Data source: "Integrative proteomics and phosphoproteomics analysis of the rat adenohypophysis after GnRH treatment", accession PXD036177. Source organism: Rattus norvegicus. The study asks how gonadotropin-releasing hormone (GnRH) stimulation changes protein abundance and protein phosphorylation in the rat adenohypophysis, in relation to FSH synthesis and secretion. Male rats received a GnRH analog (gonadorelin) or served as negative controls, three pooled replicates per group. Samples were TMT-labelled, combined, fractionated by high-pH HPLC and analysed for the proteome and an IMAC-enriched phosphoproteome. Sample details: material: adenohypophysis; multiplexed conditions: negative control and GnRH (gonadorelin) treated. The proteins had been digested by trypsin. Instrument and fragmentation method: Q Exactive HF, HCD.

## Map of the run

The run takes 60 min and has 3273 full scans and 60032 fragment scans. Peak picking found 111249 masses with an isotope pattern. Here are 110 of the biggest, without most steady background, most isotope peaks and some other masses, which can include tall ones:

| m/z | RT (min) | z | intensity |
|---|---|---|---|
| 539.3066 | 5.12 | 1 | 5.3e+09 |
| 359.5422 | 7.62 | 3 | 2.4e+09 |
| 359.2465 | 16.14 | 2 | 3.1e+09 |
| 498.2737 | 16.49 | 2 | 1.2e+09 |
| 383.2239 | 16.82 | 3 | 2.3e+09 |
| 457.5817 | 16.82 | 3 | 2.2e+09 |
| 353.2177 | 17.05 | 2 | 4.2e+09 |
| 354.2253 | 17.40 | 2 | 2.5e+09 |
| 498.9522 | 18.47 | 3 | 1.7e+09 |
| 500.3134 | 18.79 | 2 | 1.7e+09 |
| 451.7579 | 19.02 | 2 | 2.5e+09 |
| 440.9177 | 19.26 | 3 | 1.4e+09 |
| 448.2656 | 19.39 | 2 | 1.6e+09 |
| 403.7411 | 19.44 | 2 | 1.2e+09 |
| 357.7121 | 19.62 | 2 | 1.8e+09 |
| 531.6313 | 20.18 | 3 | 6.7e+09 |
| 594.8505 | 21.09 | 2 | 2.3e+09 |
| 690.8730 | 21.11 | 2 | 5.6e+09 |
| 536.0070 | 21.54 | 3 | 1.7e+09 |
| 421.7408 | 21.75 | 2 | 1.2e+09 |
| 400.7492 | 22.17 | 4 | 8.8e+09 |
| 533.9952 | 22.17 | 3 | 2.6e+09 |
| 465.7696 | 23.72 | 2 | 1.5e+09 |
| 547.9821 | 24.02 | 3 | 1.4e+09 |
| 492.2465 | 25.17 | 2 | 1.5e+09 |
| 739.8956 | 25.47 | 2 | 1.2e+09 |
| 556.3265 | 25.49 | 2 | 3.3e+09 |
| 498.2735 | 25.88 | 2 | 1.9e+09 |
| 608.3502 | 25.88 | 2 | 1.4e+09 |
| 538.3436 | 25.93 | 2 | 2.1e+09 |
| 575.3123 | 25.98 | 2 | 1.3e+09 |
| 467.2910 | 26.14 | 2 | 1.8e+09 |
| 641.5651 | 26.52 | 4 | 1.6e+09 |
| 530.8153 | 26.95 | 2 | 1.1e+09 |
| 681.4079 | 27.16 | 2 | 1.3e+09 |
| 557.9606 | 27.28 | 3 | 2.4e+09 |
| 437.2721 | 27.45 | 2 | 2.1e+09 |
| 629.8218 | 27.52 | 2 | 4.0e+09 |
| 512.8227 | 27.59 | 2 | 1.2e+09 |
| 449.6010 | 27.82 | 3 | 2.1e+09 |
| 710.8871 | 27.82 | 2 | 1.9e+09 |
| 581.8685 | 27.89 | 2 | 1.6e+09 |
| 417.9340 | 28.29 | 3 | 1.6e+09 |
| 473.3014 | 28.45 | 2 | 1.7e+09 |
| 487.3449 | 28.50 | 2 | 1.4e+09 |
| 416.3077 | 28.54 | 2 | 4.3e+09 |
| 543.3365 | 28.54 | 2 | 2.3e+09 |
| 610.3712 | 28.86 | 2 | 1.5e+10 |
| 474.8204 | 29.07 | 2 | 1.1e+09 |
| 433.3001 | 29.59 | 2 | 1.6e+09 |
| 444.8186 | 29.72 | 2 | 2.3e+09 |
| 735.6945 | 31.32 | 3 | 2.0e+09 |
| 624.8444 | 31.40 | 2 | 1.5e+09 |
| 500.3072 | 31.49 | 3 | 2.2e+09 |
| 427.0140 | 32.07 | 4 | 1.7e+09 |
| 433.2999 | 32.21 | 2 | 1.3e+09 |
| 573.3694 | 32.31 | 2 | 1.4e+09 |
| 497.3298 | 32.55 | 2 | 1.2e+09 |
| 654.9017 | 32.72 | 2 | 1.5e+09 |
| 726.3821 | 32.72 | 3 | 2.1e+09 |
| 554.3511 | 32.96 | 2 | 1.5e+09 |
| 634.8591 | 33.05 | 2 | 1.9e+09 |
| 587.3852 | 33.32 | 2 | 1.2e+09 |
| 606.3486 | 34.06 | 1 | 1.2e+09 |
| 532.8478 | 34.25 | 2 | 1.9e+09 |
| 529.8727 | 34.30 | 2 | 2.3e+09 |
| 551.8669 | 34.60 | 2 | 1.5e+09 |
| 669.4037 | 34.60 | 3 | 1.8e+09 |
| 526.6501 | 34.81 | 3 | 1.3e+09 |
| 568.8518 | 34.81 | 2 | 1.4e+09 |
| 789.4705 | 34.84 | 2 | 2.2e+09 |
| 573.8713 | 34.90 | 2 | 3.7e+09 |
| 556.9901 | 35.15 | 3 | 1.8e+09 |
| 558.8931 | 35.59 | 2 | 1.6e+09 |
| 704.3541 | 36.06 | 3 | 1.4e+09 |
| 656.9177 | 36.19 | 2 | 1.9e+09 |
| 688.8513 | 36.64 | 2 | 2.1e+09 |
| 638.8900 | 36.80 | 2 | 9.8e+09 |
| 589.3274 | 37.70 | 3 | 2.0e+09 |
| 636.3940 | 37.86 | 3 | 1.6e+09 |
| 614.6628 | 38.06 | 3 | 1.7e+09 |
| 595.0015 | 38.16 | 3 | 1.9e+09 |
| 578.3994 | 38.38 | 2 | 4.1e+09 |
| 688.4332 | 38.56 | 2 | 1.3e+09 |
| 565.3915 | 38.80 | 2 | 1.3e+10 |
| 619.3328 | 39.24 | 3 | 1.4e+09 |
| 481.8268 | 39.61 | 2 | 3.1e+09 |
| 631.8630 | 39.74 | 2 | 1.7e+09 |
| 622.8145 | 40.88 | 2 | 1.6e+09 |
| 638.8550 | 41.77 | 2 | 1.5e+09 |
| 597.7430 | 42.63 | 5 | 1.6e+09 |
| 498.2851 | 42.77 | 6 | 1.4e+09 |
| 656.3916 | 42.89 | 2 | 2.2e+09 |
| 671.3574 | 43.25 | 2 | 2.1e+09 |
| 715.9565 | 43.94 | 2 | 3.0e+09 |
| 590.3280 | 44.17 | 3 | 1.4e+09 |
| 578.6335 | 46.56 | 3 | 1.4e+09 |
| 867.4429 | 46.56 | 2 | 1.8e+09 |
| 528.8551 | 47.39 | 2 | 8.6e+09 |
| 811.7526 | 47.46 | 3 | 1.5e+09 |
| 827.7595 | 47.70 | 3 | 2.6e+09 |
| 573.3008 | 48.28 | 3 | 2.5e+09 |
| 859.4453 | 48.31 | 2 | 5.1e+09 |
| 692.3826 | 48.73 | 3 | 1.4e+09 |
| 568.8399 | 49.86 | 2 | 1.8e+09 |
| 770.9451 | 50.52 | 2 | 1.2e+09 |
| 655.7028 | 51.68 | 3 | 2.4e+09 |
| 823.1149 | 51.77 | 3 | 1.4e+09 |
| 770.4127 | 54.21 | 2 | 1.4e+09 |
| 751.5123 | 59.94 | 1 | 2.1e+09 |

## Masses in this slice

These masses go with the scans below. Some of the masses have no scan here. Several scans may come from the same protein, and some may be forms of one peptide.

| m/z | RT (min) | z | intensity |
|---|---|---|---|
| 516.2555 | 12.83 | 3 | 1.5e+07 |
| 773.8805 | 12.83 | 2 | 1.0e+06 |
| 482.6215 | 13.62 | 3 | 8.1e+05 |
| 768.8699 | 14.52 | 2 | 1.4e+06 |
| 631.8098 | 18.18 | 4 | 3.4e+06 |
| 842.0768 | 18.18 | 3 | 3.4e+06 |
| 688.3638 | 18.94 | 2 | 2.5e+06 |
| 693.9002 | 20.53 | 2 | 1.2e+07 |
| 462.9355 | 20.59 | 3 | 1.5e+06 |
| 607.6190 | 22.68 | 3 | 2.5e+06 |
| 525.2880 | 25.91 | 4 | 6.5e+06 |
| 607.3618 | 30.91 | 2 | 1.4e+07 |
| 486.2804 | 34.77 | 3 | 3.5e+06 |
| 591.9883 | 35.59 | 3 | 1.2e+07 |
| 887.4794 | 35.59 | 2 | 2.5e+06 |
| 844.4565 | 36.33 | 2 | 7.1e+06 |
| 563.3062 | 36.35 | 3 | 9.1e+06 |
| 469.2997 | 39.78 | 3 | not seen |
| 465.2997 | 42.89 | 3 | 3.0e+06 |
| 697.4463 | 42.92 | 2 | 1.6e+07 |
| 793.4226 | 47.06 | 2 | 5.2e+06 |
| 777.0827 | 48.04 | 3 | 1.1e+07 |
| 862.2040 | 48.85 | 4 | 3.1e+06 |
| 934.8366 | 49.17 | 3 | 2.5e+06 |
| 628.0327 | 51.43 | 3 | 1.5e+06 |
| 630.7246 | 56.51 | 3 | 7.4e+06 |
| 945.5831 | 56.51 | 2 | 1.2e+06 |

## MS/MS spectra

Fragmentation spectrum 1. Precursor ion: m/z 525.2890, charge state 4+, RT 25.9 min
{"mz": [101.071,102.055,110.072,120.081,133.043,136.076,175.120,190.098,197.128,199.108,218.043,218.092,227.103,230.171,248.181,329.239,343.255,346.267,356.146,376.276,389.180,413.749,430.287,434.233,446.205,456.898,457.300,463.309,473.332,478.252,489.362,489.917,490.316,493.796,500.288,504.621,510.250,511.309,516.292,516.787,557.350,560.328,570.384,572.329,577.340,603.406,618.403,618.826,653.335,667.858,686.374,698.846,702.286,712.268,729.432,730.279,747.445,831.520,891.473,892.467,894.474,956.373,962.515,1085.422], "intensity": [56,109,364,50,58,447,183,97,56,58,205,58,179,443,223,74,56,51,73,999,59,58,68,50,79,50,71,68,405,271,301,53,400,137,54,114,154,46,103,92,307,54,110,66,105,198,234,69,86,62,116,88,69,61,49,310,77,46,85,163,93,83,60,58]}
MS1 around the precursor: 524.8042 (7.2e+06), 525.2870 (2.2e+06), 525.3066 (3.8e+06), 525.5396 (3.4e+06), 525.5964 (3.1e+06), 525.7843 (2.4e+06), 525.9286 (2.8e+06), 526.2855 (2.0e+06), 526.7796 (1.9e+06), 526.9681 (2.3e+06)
Matches: {"(tmt)-VQN(deam)NLYHHC(cam)VINK(tmt)": 0.95}
From: Nucleoporin 160 (Nup160, D3ZBL6)
Ions assigned:
- y1, 376.276
- y2, 490.316
- y3, 603.406
- y6(2+), 500.288
- b1, 329.239
- b2, 457.300
- b3, 572.329
- b4, 686.374
- b6, 962.515
- b8(2+), 618.826
- b9(2+), 698.846
- int HC(cam)VI, 510.250
- Q immonium, 101.071
- H immonium, 110.072
- C(cam) immonium, 133.043
- Y immonium, 136.076
- cleaved tag, 230.171

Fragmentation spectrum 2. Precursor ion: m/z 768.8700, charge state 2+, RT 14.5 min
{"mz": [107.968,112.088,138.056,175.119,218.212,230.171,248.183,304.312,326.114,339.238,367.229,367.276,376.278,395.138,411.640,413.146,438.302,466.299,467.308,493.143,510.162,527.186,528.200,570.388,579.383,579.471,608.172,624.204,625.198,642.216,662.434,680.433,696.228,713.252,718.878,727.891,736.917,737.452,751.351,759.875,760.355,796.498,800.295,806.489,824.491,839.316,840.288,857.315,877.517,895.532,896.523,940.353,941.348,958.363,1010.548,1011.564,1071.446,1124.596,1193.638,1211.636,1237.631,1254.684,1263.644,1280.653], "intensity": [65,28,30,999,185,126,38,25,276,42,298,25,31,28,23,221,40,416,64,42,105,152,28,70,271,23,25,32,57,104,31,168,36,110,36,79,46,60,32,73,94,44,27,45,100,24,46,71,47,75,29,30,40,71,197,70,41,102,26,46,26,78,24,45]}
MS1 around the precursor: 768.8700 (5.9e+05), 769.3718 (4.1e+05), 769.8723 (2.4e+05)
Matches: {"(tmt)-HVLTGSADNSC(triox)R": 0.90}
From: Eukaryotic translation initiation factor 3 subunit I (Eif3i, B0BNA7)
Ions assigned:
- y1, 175.119
- y2, 326.114
- y3, 413.146
- y4, 527.186
- y5, 642.216
- y6, 713.252
- y7, 800.295
- y8, 857.315
- y9, 958.363
- y10, 1071.446
- b1, 367.229
- b2, 466.299
- b3, 579.383
- b4, 680.433
- b5, 737.452
- b6, 824.491
- b7, 895.532
- b8, 1010.548
- b9, 1124.596
- b10, 1211.636
- y3-18, 395.138
- y4-17, 510.162
- y5-18, 624.204
- y5-17, 625.198
- y6-17, 696.228
- y8-17, 840.288
- y9-18, 940.353
- b7-18, 877.517
- a1, 339.238
- a2, 438.302
- prec-18(2+), 759.875
- prec-17(2+), 760.355
- R-17 immonium, 112.088
- cleaved tag, 230.171

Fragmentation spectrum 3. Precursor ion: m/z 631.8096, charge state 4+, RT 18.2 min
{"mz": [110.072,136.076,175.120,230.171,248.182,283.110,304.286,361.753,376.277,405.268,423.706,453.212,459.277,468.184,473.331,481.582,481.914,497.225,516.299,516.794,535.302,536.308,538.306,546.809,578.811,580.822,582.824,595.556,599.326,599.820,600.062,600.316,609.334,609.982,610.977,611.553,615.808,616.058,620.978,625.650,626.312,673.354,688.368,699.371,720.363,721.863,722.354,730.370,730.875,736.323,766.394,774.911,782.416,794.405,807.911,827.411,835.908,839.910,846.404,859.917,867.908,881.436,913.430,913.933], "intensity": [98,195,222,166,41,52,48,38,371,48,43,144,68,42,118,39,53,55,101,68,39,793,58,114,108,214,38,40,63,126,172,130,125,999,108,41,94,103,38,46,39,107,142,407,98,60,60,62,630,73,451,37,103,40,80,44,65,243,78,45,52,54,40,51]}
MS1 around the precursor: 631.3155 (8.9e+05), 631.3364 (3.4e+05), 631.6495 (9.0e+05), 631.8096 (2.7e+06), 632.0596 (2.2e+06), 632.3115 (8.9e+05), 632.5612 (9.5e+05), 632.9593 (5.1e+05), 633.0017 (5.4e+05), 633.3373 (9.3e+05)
Matches: {"(tmt)-SENK(tmt)NEGQDAM(ox)M(ox)YC(cam)K(tmt)": 0.99}
From: Neuroplastin (Nptn, P97546)
Ions assigned:
- y1, 376.277
- y2, 536.308
- y3, 699.371
- y4, 846.404
- y4(2+), 423.706
- y5(2+), 497.225
- b4(2+), 459.277
- b5(2+), 516.299
- b6(2+), 580.822
- b7(2+), 609.334
- b8(2+), 673.354
- b9(2+), 730.875
- b10(2+), 766.394
- b11(2+), 839.910
- b12(2+), 913.430
- b9-18(2+), 721.863
- b9-17(2+), 722.354
- prec-64(4+), 615.808
- Y immonium, 136.076
- cleaved tag, 230.171
- prec-64(4+) M+1, 616.058
- b12(2+) M+1, 913.933

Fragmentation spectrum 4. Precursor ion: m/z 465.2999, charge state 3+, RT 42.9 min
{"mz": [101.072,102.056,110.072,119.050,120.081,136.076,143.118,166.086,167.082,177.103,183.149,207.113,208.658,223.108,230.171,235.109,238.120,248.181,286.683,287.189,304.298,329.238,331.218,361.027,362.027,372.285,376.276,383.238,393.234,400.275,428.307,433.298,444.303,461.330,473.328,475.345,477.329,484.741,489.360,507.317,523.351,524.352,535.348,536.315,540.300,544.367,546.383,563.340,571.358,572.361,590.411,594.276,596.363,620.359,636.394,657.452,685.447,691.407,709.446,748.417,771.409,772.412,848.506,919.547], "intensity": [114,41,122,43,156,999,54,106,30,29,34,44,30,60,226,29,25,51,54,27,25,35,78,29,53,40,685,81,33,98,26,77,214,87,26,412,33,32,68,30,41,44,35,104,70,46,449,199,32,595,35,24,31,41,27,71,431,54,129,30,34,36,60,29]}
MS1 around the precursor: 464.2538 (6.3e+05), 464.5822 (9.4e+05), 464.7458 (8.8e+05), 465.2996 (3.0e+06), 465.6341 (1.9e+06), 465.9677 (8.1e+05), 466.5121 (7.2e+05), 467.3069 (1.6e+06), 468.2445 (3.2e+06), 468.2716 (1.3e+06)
Matches: {"(tmt)-TIQLYAVK(tmt)": 0.99}
From: Conserved oligomeric Golgi complex subunit 5 (Cog5, A0A8I6G993)
Ions assigned:
- y1, 376.276
- y2, 475.345
- y3, 546.383
- y4, 709.446
- b1, 331.218
- b2, 444.303
- b3, 572.361
- b4, 685.447
- b5, 848.506
- b6, 919.547
- a3, 544.367
- a4, 657.452
- int YA-28, 207.113
- int YA, 235.109
- Q immonium, 101.072
- Y immonium, 136.076
- cleaved tag, 230.171

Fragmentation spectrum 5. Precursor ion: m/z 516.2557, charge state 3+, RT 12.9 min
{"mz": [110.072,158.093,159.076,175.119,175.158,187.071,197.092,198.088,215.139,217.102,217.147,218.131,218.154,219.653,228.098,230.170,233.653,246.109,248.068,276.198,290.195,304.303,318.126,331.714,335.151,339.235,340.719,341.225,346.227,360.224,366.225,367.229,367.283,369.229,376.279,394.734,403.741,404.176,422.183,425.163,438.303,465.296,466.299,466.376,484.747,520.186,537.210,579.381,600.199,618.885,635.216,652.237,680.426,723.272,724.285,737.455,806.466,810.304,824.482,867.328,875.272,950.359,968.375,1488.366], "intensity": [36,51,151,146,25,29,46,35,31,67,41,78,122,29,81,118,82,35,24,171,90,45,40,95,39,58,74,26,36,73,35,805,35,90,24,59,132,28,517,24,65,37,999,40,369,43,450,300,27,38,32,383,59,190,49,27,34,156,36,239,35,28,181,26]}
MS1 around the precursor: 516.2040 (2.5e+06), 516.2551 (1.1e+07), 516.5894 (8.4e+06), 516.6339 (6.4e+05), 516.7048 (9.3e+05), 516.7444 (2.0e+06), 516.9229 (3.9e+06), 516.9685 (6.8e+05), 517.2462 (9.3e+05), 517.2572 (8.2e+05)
Compared with scan 2, the neutral mass is about 10.02 Da heavier. The peaks in common include that scan's b1, b2, b3, b4, b5, b6 and y1. Moved by the same mass: scan 2's y4 to 537.210, y5 to 652.237, y6 to 723.272, y7 to 810.304, y8 to 867.328.
Matches: {"(tmt)-HVLTGSADN(deam)SC(cam)R": 0.99}
From: Eukaryotic translation initiation factor 3 subunit I (Eif3i, B0BNA7)
Ions assigned:
- y1, 175.119
- y2, 335.151
- y3, 422.183
- y4, 537.210
- y5, 652.237
- y6, 723.272
- y7, 810.304
- y8, 867.328
- y9, 968.375
- b1, 367.229
- b2, 466.299
- b2(2+), 233.653
- b3, 579.381
- b3(2+), 290.195
- b4, 680.426
- b4(2+), 340.719
- b5, 737.455
- b5(2+), 369.229
- b6, 824.482
- y1-17, 158.093
- y2-17, 318.126
- y3-18, 404.176
- y4-17, 520.186
- y5-17, 635.216
- y8-18(2+), 425.163
- y9-18, 950.359
- b4-18(2+), 331.714
- b5-18(2+), 360.224
- b6-18, 806.466
- b6-18(2+), 403.741
- a1, 339.235
- a2, 438.303
- int TG, 159.076
- int AD, 187.071
- int LT, 215.139
- int TGS-18, 228.098
- int TGS, 246.109
- int SC(cam), 248.068
- H immonium, 110.072
- cleaved tag, 230.170

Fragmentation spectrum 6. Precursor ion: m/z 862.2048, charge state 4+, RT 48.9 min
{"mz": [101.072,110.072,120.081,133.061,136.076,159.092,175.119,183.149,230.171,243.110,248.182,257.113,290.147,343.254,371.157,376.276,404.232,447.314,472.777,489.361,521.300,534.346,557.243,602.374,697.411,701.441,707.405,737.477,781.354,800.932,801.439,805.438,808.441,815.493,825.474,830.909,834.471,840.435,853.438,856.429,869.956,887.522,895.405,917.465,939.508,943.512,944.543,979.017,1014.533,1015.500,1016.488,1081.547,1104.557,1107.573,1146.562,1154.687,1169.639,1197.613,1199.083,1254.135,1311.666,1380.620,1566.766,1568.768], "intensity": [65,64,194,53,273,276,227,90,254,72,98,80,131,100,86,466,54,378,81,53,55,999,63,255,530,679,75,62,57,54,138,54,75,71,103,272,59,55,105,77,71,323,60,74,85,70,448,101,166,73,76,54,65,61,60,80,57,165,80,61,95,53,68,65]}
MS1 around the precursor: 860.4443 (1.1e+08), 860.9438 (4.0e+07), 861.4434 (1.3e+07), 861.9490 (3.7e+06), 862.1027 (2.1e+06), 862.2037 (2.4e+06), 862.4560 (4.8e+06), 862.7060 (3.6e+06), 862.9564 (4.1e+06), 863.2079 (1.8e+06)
Matches: {"(tmt)-ITSAVWGPLGEC(cam)IIAGHESGELNQYSAK(tmt)": 0.99}
From: Eukaryotic translation initiation factor 3 subunit I (Eif3i, B0BNA7)
Ions assigned:
- y1, 376.276
- y2, 447.314
- y3, 534.346
- y4, 697.411
- y5, 825.474
- y6, 939.508
- y19(2+), 1146.562
- b1, 343.254
- b4, 602.374
- b5, 701.441
- b6, 887.522
- b7, 944.543
- b9, 1154.687
- b21(2+), 1197.613
- b22(2+), 1254.135
- y5-17, 808.441
- y5-18(2+), 404.232
- int NQ, 243.110
- int PLGEC(cam), 557.243
- Q immonium, 101.072
- H immonium, 110.072
- Y immonium, 136.076
- W immonium, 159.092
- cleaved tag, 230.171

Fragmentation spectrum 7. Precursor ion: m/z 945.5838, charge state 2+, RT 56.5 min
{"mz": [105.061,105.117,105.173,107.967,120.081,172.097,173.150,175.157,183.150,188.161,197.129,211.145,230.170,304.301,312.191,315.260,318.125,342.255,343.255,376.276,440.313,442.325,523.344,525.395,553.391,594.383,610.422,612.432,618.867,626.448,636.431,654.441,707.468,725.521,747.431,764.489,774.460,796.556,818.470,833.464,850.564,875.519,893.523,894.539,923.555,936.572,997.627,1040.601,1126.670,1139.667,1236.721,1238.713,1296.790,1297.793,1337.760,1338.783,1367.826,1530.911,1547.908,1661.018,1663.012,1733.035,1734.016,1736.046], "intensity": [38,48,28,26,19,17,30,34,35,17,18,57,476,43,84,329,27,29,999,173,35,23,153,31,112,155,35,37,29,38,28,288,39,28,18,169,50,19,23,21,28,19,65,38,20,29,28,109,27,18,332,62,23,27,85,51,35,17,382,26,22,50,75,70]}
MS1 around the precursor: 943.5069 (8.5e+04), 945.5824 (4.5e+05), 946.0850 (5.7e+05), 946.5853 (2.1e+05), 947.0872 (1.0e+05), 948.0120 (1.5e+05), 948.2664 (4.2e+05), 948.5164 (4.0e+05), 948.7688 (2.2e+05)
Matches: {"(tmt)-LPLTPVFEGLAFK(tmt)": 0.99}
From: Nucleoporin 160 (Nup160, D3ZBL6)
Ions assigned:
- y1, 376.276
- y2, 523.344
- y3, 594.383
- y4, 707.468
- y5, 764.489
- y6, 893.523
- y7, 1040.601
- y8, 1139.667
- y9, 1236.721
- y9(2+), 618.867
- y10, 1337.760
- y12, 1547.908
- y12(2+), 774.460
- b1, 343.255
- b2, 440.313
- b3, 553.391
- b4, 654.441
- b6, 850.564
- b7, 997.627
- b8, 1126.670
- b10, 1296.790
- b11, 1367.826
- y6-18, 875.519
- b4-18, 636.431
- a1, 315.260
- a3, 525.395
- a4, 626.448
- prec-18(2+), 936.572
- int PL-28, 183.150
- int PV, 197.129
- int PL, 211.145
- int PLT, 312.191
- F immonium, 120.081
- cleaved tag, 230.170
- b10 M+1, 1297.793

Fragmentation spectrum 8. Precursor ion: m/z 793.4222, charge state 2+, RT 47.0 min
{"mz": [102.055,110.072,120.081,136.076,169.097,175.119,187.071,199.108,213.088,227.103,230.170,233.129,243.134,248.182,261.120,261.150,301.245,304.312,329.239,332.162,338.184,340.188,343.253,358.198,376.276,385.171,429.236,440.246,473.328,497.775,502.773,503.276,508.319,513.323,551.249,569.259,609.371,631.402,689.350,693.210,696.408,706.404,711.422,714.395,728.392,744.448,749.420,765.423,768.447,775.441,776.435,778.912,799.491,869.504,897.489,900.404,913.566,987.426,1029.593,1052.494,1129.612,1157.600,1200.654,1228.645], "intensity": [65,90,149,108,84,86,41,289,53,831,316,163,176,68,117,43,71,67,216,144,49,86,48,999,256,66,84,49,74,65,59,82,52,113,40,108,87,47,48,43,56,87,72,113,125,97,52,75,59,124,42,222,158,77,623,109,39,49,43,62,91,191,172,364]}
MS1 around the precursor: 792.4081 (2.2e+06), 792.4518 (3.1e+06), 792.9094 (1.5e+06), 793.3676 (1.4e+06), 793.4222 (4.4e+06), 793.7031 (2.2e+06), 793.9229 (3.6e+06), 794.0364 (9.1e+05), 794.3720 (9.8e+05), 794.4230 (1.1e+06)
Matches: {"(tmt)-VPSPTGEPYAPEL": 0.99}
From: Molybdate-anion transporter (Mfsd5, B1WC12)
Ions assigned:
- y3, 358.198
- y4, 429.236
- y6, 689.350
- b1, 329.239
- b3, 513.323
- b5, 711.422
- b6, 768.447
- b7, 897.489
- b9, 1157.600
- b10, 1228.645
- y2-18, 243.134
- y3-18, 340.188
- a1, 301.245
- a9, 1129.612
- a10, 1200.654
- int PYA, 332.162
- int PTGE, 385.171
- int PSPTGE, 569.259
- E immonium, 102.055
- Y immonium, 136.076
- cleaved tag, 230.170

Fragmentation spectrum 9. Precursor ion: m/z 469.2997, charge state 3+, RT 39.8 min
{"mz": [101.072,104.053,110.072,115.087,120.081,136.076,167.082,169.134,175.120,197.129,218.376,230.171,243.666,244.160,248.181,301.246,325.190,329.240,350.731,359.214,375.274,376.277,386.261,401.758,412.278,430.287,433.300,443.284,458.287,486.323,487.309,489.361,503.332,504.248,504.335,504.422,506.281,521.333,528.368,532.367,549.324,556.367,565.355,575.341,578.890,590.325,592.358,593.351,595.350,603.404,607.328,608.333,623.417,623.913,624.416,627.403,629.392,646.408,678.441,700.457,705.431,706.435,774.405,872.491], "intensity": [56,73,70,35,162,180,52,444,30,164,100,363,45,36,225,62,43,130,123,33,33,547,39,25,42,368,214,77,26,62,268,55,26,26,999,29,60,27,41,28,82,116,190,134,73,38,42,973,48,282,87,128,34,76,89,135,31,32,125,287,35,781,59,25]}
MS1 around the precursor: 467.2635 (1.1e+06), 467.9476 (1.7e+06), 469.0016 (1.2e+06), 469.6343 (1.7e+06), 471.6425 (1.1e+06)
Matches: {"(tmt)-VTYLPVQK(tmt)": 0.99}
From: Cysteine desulfurase (Nfs1, Q99P39)
Ions assigned:
- y1, 376.277
- y2, 504.335
- y3, 603.404
- y4, 700.457
- y4(2+), 350.731
- b1, 329.240
- b2, 430.287
- b3, 593.351
- b4, 706.435
- y2-18, 486.323
- y2-17, 487.309
- y2-17(2+), 244.160
- b2-18, 412.278
- b3-18, 575.341
- a1, 301.246
- a3, 565.355
- a4, 678.441
- int PV-28, 169.134
- int PV, 197.129
- int PVQ, 325.190
- Q immonium, 101.072
- Y immonium, 136.076
- cleaved tag, 230.171
Probable co-eluting peptide: (tmt)-VNLAMNVGK(tmt)/3 at m/z 468.62, with y2 433.300, b2 443.284, y3 532.367, b3 556.367, b4 627.403, y4 646.408, b6 872.491

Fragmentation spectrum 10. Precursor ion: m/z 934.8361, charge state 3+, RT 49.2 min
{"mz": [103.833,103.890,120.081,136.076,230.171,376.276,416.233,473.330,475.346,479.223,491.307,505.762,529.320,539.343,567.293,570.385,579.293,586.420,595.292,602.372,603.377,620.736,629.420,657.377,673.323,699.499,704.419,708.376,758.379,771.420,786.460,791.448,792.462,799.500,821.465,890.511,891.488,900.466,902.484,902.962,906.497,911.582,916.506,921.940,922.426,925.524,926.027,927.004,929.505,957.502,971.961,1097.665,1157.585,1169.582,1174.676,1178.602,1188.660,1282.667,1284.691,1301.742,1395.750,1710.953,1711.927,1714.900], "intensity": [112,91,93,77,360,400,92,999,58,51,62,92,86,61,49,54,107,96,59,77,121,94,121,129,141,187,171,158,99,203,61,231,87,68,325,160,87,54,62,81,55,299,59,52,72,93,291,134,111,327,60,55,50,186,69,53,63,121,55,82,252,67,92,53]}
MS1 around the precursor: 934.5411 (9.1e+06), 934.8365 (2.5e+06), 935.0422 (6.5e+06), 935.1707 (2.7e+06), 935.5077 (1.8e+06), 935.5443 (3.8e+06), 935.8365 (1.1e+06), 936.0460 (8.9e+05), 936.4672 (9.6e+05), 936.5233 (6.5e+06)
Matches: {"(tmt)-GHSLAGEEFMGLGLGNLVSGGVDK(tmt)": 0.90}
From: Brefeldin A-inhibited guanine nucleotide-exchange protein 2 (Arfgef2, Q7TSU1)
Ions assigned:
- y1, 376.276
- y2, 491.307
- y5, 704.419
- y6, 791.448
- y7, 890.511
- y10, 1174.676
- b8(2+), 505.762
- b9, 1157.585
- b9(2+), 579.293
- b11(2+), 673.323
- b13(2+), 758.379
- b16(2+), 900.466
- F immonium, 120.081
- cleaved tag, 230.171
Probable co-eluting peptide: (tmt)-GELQNWPDLLPK(tmt)/2 at m/z 934.54, with b2 416.233, y2 473.330, b3 529.320, b4 657.377, y4 699.499, b5 771.420, y6 911.582, b6 957.502, y7 1097.665, b8 1169.582, b9 1282.667, b10 1395.750

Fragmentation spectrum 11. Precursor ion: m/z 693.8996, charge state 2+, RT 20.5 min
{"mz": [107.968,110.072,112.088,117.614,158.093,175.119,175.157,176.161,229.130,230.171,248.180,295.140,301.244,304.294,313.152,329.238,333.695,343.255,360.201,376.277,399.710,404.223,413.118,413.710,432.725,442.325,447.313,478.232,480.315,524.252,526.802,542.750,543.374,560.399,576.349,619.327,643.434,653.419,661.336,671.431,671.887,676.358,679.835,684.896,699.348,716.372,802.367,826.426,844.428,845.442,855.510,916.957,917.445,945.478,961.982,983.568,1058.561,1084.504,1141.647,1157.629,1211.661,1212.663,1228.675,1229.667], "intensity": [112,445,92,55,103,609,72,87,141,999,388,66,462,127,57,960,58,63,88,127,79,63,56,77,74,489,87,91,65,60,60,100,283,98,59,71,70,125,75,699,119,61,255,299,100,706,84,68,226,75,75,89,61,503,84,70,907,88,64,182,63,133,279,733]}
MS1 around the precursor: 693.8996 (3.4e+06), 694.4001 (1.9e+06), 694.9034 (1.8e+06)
Matches: {"(tmt)-VLTQPSQSAAR": 0.99}
From: Conserved oligomeric Golgi complex subunit 5 (Cog5, A0A8I6G993)
Ions assigned:
- y1, 175.119
- y4, 404.223
- y6, 619.327
- y7, 716.372
- y8, 844.428
- y9, 945.478
- y10, 1058.561
- b1, 329.238
- b2, 442.325
- b3, 543.374
- b4, 671.431
- b6, 855.510
- b7, 983.568
- b9, 1141.647
- b10, 1212.663
- y1-17, 158.093
- y2-17, 229.130
- y7-17, 699.348
- y8-18, 826.426
- y8-18(2+), 413.710
- b4-18, 653.419
- a1, 301.244
- a4, 643.434
- prec-18(2+), 684.896
- int QPS-18, 295.140
- int QPS, 313.152
- R-17 immonium, 112.088
- cleaved tag, 230.171

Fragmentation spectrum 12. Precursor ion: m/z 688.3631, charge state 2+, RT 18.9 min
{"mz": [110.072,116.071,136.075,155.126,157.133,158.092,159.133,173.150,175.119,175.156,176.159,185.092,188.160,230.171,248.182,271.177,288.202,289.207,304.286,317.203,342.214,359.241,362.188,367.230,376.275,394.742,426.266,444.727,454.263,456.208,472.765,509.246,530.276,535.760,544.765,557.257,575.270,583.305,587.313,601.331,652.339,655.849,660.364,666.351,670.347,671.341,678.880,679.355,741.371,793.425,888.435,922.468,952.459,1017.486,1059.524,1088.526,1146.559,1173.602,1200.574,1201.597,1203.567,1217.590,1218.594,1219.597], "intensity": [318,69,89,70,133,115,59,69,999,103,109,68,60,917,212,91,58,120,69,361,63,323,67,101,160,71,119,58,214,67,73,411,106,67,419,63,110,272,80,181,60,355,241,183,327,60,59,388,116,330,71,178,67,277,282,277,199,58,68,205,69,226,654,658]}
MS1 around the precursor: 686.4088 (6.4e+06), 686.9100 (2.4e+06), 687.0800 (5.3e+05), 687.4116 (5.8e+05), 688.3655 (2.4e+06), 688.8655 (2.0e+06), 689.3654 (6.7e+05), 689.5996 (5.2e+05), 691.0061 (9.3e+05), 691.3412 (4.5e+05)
Matches: {"(tmt)-SHEGTFEAIR": 0.99}
From: Collagen alpha-2(VI) chain (Col6a2, A6JKC0)
Ions assigned:
- y1, 175.119
- y2, 288.202
- y3, 359.241
- y7, 793.425
- y8, 922.468
- y9, 1059.524
- b1, 317.203
- b2, 454.263
- b3, 583.305
- b5, 741.371
- b6, 888.435
- b6(2+), 444.727
- b7, 1017.486
- b7(2+), 509.246
- b8, 1088.526
- b8(2+), 544.765
- b9, 1201.597
- y1-17, 158.092
- y2-17, 271.177
- y3-17, 342.214
- b5-18(2+), 362.188
- b8-18(2+), 535.760
- a1, 289.207
- a2, 426.266
- prec-18(2+), 679.355
- H immonium, 110.072
- cleaved tag, 230.171

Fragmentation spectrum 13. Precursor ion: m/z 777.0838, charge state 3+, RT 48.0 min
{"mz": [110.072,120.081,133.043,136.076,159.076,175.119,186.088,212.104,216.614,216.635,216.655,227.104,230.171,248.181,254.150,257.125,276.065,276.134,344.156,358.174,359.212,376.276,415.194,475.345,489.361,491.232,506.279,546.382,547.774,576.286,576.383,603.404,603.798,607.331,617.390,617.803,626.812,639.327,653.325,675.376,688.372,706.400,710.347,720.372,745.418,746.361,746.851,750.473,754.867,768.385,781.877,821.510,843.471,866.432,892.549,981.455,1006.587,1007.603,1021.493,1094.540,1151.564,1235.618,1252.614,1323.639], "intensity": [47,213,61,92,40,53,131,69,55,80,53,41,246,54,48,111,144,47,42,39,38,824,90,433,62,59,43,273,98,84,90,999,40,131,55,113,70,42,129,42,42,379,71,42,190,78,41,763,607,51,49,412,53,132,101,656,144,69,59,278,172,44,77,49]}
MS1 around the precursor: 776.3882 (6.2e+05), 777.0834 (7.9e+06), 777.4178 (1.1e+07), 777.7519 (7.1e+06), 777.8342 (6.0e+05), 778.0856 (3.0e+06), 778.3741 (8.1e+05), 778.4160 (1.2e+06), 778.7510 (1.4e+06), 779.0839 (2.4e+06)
Matches: {"(tmt)-EFTVC(cam)DLGTANAAFGAVK(tmt)": 0.99}
From: Nucleoporin 160 (Nup160, D3ZBL6)
Ions assigned:
- y1, 376.276
- y2, 475.345
- y3, 546.382
- y4, 603.404
- y5, 750.473
- y6, 821.510
- y7, 892.549
- y8, 1006.587
- b1, 359.212
- b2, 506.279
- b3, 607.331
- b4, 706.400
- b5, 866.432
- b6, 981.455
- b7, 1094.540
- b8, 1151.564
- b9, 1252.614
- b10, 1323.639
- int GT, 159.076
- int AN, 186.088
- int ANA, 257.125
- int C(cam)D, 276.065
- int AFG, 276.134
- int GTAN, 344.156
- int TANA, 358.174
- F immonium, 120.081
- C(cam) immonium, 133.043
- cleaved tag, 230.171

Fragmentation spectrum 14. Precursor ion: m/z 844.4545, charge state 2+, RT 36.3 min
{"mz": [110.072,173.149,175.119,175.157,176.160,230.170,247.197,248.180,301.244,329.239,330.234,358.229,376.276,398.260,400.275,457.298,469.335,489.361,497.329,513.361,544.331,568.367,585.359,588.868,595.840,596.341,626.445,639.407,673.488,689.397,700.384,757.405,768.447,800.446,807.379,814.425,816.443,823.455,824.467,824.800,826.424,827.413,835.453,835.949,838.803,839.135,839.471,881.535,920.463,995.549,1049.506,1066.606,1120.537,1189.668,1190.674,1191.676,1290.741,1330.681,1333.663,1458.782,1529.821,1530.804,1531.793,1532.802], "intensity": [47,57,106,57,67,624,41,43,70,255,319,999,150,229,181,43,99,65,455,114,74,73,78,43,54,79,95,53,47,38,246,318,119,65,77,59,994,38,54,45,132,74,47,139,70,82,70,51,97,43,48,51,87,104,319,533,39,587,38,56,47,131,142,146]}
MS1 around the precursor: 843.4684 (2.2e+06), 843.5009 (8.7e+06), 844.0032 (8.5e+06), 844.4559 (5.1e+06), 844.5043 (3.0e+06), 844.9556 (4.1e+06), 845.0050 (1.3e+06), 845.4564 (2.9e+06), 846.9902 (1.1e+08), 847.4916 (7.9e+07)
Matches: {"(tmt)-QPIAEIGQIC(cam)SSR": 0.99}
From: Cysteine desulfurase (Nfs1, Q99P39)
Ions assigned:
- y1, 175.119
- y7, 807.379
- y8, 920.463
- y9, 1049.506
- y10, 1120.537
- y12, 1330.681
- b1, 358.229
- b3, 568.367
- b4, 639.407
- b5, 768.447
- b6, 881.535
- b8, 1066.606
- a1, 330.234
- prec-18(2+), 835.453
- prec-17(2+), 835.949
- cleaved tag, 230.170

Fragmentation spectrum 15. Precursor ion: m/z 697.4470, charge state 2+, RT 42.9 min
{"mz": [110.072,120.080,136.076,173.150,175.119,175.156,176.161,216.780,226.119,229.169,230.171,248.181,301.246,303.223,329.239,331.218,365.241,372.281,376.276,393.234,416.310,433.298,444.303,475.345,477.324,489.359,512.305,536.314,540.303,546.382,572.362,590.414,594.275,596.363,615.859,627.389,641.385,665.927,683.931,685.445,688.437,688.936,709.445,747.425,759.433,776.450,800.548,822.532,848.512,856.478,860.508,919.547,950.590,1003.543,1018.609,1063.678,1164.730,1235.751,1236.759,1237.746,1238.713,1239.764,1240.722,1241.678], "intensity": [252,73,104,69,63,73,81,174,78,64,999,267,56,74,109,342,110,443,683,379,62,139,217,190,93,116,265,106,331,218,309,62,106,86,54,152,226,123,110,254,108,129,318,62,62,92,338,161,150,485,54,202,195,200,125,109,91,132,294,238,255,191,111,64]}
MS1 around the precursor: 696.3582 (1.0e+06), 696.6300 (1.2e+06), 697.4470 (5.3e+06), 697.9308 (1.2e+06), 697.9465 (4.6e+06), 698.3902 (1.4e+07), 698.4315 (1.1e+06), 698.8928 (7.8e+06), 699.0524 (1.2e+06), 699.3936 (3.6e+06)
Same neutral mass as scan 4, at another charge and at about the same time. The peaks in common include that scan's b3, b4, b5, b6, y1, y2, y3 and y4.
Matches: {"(tmt)-TIQLYAVK(tmt)": 0.99}
From: Conserved oligomeric Golgi complex subunit 5 (Cog5, A0A8I6G993)
Ions assigned:
- y1, 376.276
- y2, 475.345
- y3, 546.382
- y4, 709.445
- y5, 822.532
- y6, 950.590
- y7, 1063.678
- b1, 331.218
- b2, 444.303
- b3, 572.362
- b4, 685.445
- b5, 848.512
- b6, 919.547
- b7, 1018.609
- a1, 303.223
- a2, 416.310
- prec-18(2+), 688.437
- prec-17(2+), 688.936
- Y immonium, 136.076
- cleaved tag, 230.171

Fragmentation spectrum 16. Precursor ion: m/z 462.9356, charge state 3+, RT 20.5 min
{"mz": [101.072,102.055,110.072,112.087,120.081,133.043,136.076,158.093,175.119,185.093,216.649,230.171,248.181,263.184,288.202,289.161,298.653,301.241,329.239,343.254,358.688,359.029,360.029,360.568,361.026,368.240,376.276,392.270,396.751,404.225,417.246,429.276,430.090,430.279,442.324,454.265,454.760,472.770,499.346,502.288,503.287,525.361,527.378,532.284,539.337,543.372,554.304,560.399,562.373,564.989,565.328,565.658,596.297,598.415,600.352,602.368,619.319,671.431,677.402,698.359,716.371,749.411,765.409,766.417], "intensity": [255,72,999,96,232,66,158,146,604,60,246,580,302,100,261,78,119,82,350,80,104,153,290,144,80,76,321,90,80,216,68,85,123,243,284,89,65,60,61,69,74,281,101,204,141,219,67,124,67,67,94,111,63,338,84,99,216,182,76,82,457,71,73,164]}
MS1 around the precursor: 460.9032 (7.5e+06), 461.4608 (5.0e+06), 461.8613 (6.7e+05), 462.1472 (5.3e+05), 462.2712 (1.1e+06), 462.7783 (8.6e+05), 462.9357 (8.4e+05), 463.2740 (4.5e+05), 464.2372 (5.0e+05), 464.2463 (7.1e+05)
Same neutral mass as scan 11, in a different charge state and at about the same time. Recurring here: that scan's b1, b2, b3, b4, y1, y4, y6 and y7.
Matches: {"(tmt)-VLTQPSQSAAR": 0.99}
From: Conserved oligomeric Golgi complex subunit 5 (Cog5, A0A8I6G993)
Ions assigned:
- y1, 175.119
- y4, 404.225
- y5, 532.284
- y6, 619.319
- y7, 716.371
- y7(2+), 358.688
- b1, 329.239
- b2, 442.324
- b3, 543.372
- b4, 671.431
- y1-17, 158.093
- y7-18, 698.359
- b3-18, 525.361
- a1, 301.241
- Q immonium, 101.072
- R-17 immonium, 112.087
- cleaved tag, 230.171

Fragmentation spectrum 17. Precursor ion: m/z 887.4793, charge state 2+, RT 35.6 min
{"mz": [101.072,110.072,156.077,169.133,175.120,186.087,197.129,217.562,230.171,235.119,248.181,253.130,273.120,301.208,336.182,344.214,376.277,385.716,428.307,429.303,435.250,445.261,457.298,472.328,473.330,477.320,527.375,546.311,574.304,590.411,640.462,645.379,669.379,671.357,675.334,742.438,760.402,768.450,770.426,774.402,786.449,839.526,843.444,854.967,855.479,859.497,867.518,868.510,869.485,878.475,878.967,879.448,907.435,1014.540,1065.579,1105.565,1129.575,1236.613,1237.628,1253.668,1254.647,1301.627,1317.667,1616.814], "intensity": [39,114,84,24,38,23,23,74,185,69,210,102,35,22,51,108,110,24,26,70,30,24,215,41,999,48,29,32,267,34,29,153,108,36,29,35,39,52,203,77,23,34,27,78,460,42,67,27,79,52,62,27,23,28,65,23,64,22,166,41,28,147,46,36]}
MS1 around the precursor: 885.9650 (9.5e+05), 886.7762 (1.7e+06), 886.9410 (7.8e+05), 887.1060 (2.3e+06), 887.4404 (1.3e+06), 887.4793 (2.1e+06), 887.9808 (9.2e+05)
Matches: {"(tmt)-NLPDVVM(ox)N(deam)GDPK(tmt)": 0.99}
From: Cysteine desulfurase (Nfs1, Q99P39)
Ions assigned:
- y1, 376.277
- y2, 473.330
- y4, 645.379
- y5, 760.402
- y6, 907.435
- y8, 1105.565
- y10, 1317.667
- b1, 344.214
- b2, 457.298
- b4, 669.379
- b5, 768.450
- b6, 867.518
- b7, 1014.540
- b8, 1129.575
- b10, 1301.627
- y6-64, 843.444
- y10-64, 1253.668
- b8-64, 1065.579
- b10-64, 1237.628
- a2, 429.303
- a6, 839.526
- prec-64(2+), 855.479
- prec-18(2+), 878.475
- prec-17(2+), 878.967
- cleaved tag, 230.171

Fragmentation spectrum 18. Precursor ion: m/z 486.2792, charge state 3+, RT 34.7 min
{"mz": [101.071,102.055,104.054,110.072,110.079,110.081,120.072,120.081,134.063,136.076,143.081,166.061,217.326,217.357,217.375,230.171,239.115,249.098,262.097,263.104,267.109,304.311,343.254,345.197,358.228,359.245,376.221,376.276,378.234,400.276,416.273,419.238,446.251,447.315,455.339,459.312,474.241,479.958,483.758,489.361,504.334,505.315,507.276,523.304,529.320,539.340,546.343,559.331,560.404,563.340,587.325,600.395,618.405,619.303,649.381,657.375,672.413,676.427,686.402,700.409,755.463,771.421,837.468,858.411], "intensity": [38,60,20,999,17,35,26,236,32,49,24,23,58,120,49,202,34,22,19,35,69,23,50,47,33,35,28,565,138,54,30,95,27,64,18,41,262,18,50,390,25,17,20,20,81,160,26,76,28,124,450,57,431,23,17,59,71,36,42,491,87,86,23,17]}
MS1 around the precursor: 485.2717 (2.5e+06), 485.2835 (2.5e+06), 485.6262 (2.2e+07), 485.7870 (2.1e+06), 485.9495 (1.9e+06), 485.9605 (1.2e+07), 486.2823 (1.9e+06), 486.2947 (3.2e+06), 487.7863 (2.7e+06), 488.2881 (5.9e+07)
Matches: {"(tmt)-LGEQNFYK(tmt)": 0.99}
From: Collagen alpha-2(VI) chain (Col6a2, A6JKC0)
Ions assigned:
- y1, 376.276
- y2, 539.340
- y3, 686.402
- b1, 343.254
- b2, 400.276
- b3, 529.320
- b4, 657.375
- b5, 771.421
- Q immonium, 101.071
- E immonium, 102.055
- F immonium, 120.081
- Y immonium, 136.076
- cleaved tag, 230.171
Probable co-eluting peptide: (tmt)-DELIHELK(tmt)/3 at m/z 485.63, with b2 474.241, y2 489.361, b3 587.325, y3 618.405, b4 700.409, y4 755.463, b5 837.468

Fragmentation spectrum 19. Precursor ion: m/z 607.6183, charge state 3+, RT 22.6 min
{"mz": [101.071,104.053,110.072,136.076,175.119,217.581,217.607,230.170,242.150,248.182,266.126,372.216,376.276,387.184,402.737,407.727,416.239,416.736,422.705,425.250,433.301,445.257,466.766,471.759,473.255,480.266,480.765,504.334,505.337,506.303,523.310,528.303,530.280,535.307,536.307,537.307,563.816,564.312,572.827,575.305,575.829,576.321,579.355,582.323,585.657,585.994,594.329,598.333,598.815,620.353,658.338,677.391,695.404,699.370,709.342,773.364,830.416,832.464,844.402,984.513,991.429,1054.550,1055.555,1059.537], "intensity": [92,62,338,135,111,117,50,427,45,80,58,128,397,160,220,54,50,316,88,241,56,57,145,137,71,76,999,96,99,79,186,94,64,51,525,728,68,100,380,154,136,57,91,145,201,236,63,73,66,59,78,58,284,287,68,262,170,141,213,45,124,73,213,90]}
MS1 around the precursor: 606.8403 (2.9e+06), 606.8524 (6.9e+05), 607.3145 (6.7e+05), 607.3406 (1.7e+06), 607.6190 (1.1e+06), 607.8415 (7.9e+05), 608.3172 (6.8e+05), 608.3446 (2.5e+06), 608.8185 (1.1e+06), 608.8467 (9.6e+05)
Relative to scan 3, the neutral mass is about 703.38 Da lighter. Shared peaks include that scan's y1, y2 and y3.
Matches: {"(tmt)-NEGQDAM(ox)MYC(cam)K(tmt)": 0.98}
From: Neuroplastin (Nptn, P97546)
Ions assigned:
- y1, 376.276
- y2, 536.307
- y3, 699.370
- y4, 830.416
- b2, 473.255
- b3, 530.280
- b4, 658.338
- b5, 773.364
- b6, 844.402
- b7, 991.429
- a2, 445.257
- Q immonium, 101.071
- M immonium, 104.053
- Y immonium, 136.076
- cleaved tag, 230.170

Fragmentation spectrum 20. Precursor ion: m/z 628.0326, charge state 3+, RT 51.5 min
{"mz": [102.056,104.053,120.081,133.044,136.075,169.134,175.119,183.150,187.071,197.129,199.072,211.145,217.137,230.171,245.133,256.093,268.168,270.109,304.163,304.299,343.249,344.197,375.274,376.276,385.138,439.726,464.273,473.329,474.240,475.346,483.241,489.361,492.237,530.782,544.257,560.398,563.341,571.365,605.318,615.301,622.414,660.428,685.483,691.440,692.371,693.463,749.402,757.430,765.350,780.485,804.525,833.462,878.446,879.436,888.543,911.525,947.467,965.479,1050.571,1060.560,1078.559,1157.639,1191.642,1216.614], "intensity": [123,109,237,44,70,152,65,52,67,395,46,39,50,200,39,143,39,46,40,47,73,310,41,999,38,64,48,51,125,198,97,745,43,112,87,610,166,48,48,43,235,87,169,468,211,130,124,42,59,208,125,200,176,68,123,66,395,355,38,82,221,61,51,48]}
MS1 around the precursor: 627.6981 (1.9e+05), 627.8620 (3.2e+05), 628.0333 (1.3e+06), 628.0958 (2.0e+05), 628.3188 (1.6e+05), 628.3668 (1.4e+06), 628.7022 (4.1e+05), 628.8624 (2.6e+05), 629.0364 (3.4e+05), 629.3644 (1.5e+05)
Matches: {"(tmt)-AYVEGESLLMALK(tmt)": 0.99}
From: Cysteine desulfurase (Nfs1, Q99P39)
Ions assigned:
- y1, 376.276
- y2, 489.361
- y3, 560.398
- y4, 691.440
- y5, 804.525
- b2, 464.273
- b3, 563.341
- b4, 692.371
- b5, 749.402
- b6, 878.446
- b7, 965.479
- b8, 1078.559
- b9, 1191.642
- b7-18, 947.467
- b8-18, 1060.560
- a8, 1050.571
- int EG, 187.071
- int LM-28, 217.137
- int LM, 245.133
- E immonium, 102.056
- M immonium, 104.053
- Y immonium, 136.075
- cleaved tag, 230.171

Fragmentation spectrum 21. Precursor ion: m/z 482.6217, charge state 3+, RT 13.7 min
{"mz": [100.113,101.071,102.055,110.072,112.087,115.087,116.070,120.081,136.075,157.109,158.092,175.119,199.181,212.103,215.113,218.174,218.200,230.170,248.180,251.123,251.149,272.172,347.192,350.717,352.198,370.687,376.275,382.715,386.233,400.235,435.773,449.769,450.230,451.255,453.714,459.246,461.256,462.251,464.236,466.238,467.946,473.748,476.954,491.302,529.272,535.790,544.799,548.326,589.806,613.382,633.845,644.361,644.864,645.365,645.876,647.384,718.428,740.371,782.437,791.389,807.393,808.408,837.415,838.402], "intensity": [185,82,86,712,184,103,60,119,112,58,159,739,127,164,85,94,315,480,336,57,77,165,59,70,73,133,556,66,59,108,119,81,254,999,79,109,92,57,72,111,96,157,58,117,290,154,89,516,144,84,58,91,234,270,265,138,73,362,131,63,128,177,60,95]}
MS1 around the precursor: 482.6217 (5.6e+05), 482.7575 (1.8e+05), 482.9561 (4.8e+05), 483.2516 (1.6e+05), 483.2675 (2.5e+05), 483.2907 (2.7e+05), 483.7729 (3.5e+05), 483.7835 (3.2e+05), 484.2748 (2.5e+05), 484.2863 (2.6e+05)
Matches: {"(tmt)-RPGSTAVGDK(tmt)": 0.80, "something else": 0.20}
From: Nuclear distribution protein nudE homolog 1 (Nde1, Q9ES39), if the peptide is right
Ions assigned:
- y1, 376.275
- y2, 491.302
- y3, 548.326
- y4, 647.384
- y5, 718.428
- b6(2+), 400.235
- b7(2+), 449.769
- b9(2+), 535.790
- y5-18(2+), 350.717
- y8-17(2+), 473.748
- b6-17, 782.437
- R-17 immonium, 112.087
- cleaved tag, 230.170

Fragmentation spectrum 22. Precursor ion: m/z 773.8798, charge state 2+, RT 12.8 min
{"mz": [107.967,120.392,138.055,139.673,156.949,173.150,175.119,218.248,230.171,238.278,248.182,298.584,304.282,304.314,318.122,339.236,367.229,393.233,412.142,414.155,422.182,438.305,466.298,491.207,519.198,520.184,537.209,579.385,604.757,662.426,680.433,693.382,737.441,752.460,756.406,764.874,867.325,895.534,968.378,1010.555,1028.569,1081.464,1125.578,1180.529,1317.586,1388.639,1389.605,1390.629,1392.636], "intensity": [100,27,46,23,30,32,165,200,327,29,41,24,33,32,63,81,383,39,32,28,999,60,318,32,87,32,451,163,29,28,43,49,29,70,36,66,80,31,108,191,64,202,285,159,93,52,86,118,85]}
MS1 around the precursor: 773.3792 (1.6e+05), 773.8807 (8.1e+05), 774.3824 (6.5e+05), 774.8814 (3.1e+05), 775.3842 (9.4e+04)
Same neutral mass as scan 5, at another charge and at about the same time. The peaks in common include that scan's b2, b3, b4, y1, y3, y4, y8 and y9.
Matches: {"(tmt)-HVLTGSADN(deam)SC(cam)R": 0.99}
From: Eukaryotic translation initiation factor 3 subunit I (Eif3i, B0BNA7)
Ions assigned:
- y1, 175.119
- y3, 422.182
- y4, 537.209
- y8, 867.325
- y9, 968.378
- y10, 1081.464
- y11, 1180.529
- b1, 367.229
- b2, 466.298
- b3, 579.385
- b4, 680.433
- b7, 895.534
- b8, 1010.555
- b9, 1125.578
- y2-17, 318.122
- y4-18, 519.198
- y4-17, 520.184
- b4-18, 662.426
- a1, 339.236
- a2, 438.305
- prec-18(2+), 764.874
- cleaved tag, 230.171

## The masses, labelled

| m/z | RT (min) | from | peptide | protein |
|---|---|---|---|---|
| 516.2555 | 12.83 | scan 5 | (tmt)-HVLTGSADN(deam)SC(cam)R | Eif3i |
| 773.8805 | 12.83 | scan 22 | (tmt)-HVLTGSADN(deam)SC(cam)R | Eif3i |
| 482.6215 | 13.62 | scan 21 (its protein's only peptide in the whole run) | (tmt)-RPGSTAVGDK(tmt) (uncertain) | Nde1, if the peptide is right (rests on one peptide) |
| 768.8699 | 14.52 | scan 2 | (tmt)-HVLTGSADNSC(triox)R | Eif3i |
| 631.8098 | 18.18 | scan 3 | (tmt)-SENK(tmt)NEGQDAM(ox)M(ox)YC(cam)K(tmt) | Nptn |
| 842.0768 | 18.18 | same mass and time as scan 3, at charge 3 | (tmt)-SENK(tmt)NEGQDAM(ox)M(ox)YC(cam)K(tmt) | Nptn |
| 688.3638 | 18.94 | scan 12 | (tmt)-SHEGTFEAIR | Col6a2 |
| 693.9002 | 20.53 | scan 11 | (tmt)-VLTQPSQSAAR | Cog5 |
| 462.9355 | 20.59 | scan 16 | (tmt)-VLTQPSQSAAR | Cog5 |
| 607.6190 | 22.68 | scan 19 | (tmt)-NEGQDAM(ox)MYC(cam)K(tmt) | Nptn |
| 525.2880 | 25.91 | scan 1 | (tmt)-VQN(deam)NLYHHC(cam)VINK(tmt) | Nup160 |
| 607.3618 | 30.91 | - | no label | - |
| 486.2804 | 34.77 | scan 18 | (tmt)-LGEQNFYK(tmt) | Col6a2 |
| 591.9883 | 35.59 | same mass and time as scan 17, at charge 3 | (tmt)-NLPDVVM(ox)N(deam)GDPK(tmt) | Nfs1 |
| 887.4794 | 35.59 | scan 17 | (tmt)-NLPDVVM(ox)N(deam)GDPK(tmt) | Nfs1 |
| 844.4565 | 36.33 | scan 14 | (tmt)-QPIAEIGQIC(cam)SSR | Nfs1 |
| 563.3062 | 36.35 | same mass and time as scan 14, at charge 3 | (tmt)-QPIAEIGQIC(cam)SSR | Nfs1 |
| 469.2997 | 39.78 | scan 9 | (tmt)-VTYLPVQK(tmt) | Nfs1 |
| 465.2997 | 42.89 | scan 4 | (tmt)-TIQLYAVK(tmt) | Cog5 |
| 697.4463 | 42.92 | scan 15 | (tmt)-TIQLYAVK(tmt) | Cog5 |
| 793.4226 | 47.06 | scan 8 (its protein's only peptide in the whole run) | (tmt)-VPSPTGEPYAPEL | Mfsd5 (rests on one peptide) |
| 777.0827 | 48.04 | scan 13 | (tmt)-EFTVC(cam)DLGTANAAFGAVK(tmt) | Nup160 |
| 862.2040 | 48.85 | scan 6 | (tmt)-ITSAVWGPLGEC(cam)IIAGHESGELNQYSAK(tmt) | Eif3i |
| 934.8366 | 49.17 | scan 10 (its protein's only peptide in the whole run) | (tmt)-GHSLAGEEFMGLGLGNLVSGGVDK(tmt) | Arfgef2 (rests on one peptide) |
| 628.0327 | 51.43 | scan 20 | (tmt)-AYVEGESLLMALK(tmt) | Nfs1 |
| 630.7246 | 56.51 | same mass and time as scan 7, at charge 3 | (tmt)-LPLTPVFEGLAFK(tmt) | Nup160 |
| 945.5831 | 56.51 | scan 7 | (tmt)-LPLTPVFEGLAFK(tmt) | Nup160 |

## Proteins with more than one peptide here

- Scans 1, 7 and 13: 3 peptides of Nucleoporin 160 (Nup160, D3ZBL6). These scans cover residues 27-44, 1207-1219 and 1271-1283 of its 1406 residues.
- Scans 2, 5, 6 and 22: 2 peptides of Eukaryotic translation initiation factor 3 subunit I (Eif3i, B0BNA7). These scans cover residues 66-77 and 149-176 of its 325 residues.
- Scans 3 and 19: 2 peptides of Neuroplastin (Nptn, P97546). These scans cover residues 245-259 of its 393 residues.
- Scans 4, 11, 15 and 16: 2 peptides of Conserved oligomeric Golgi complex subunit 5 (Cog5, A0A8I6G993). These scans cover residues 268-278 and 514-521 of its 856 residues.
- Scans 9, 14, 17 and 20: 4 peptides of Cysteine desulfurase (Nfs1, Q99P39). These scans cover residues 167-174, 207-219, 330-341 and 353-365 of its 451 residues.
- Scans 12 and 18: 2 peptides of Collagen alpha-2(VI) chain (Col6a2, A6JKC0). These scans cover residues 674-683 and 852-859 of its 1027 residues.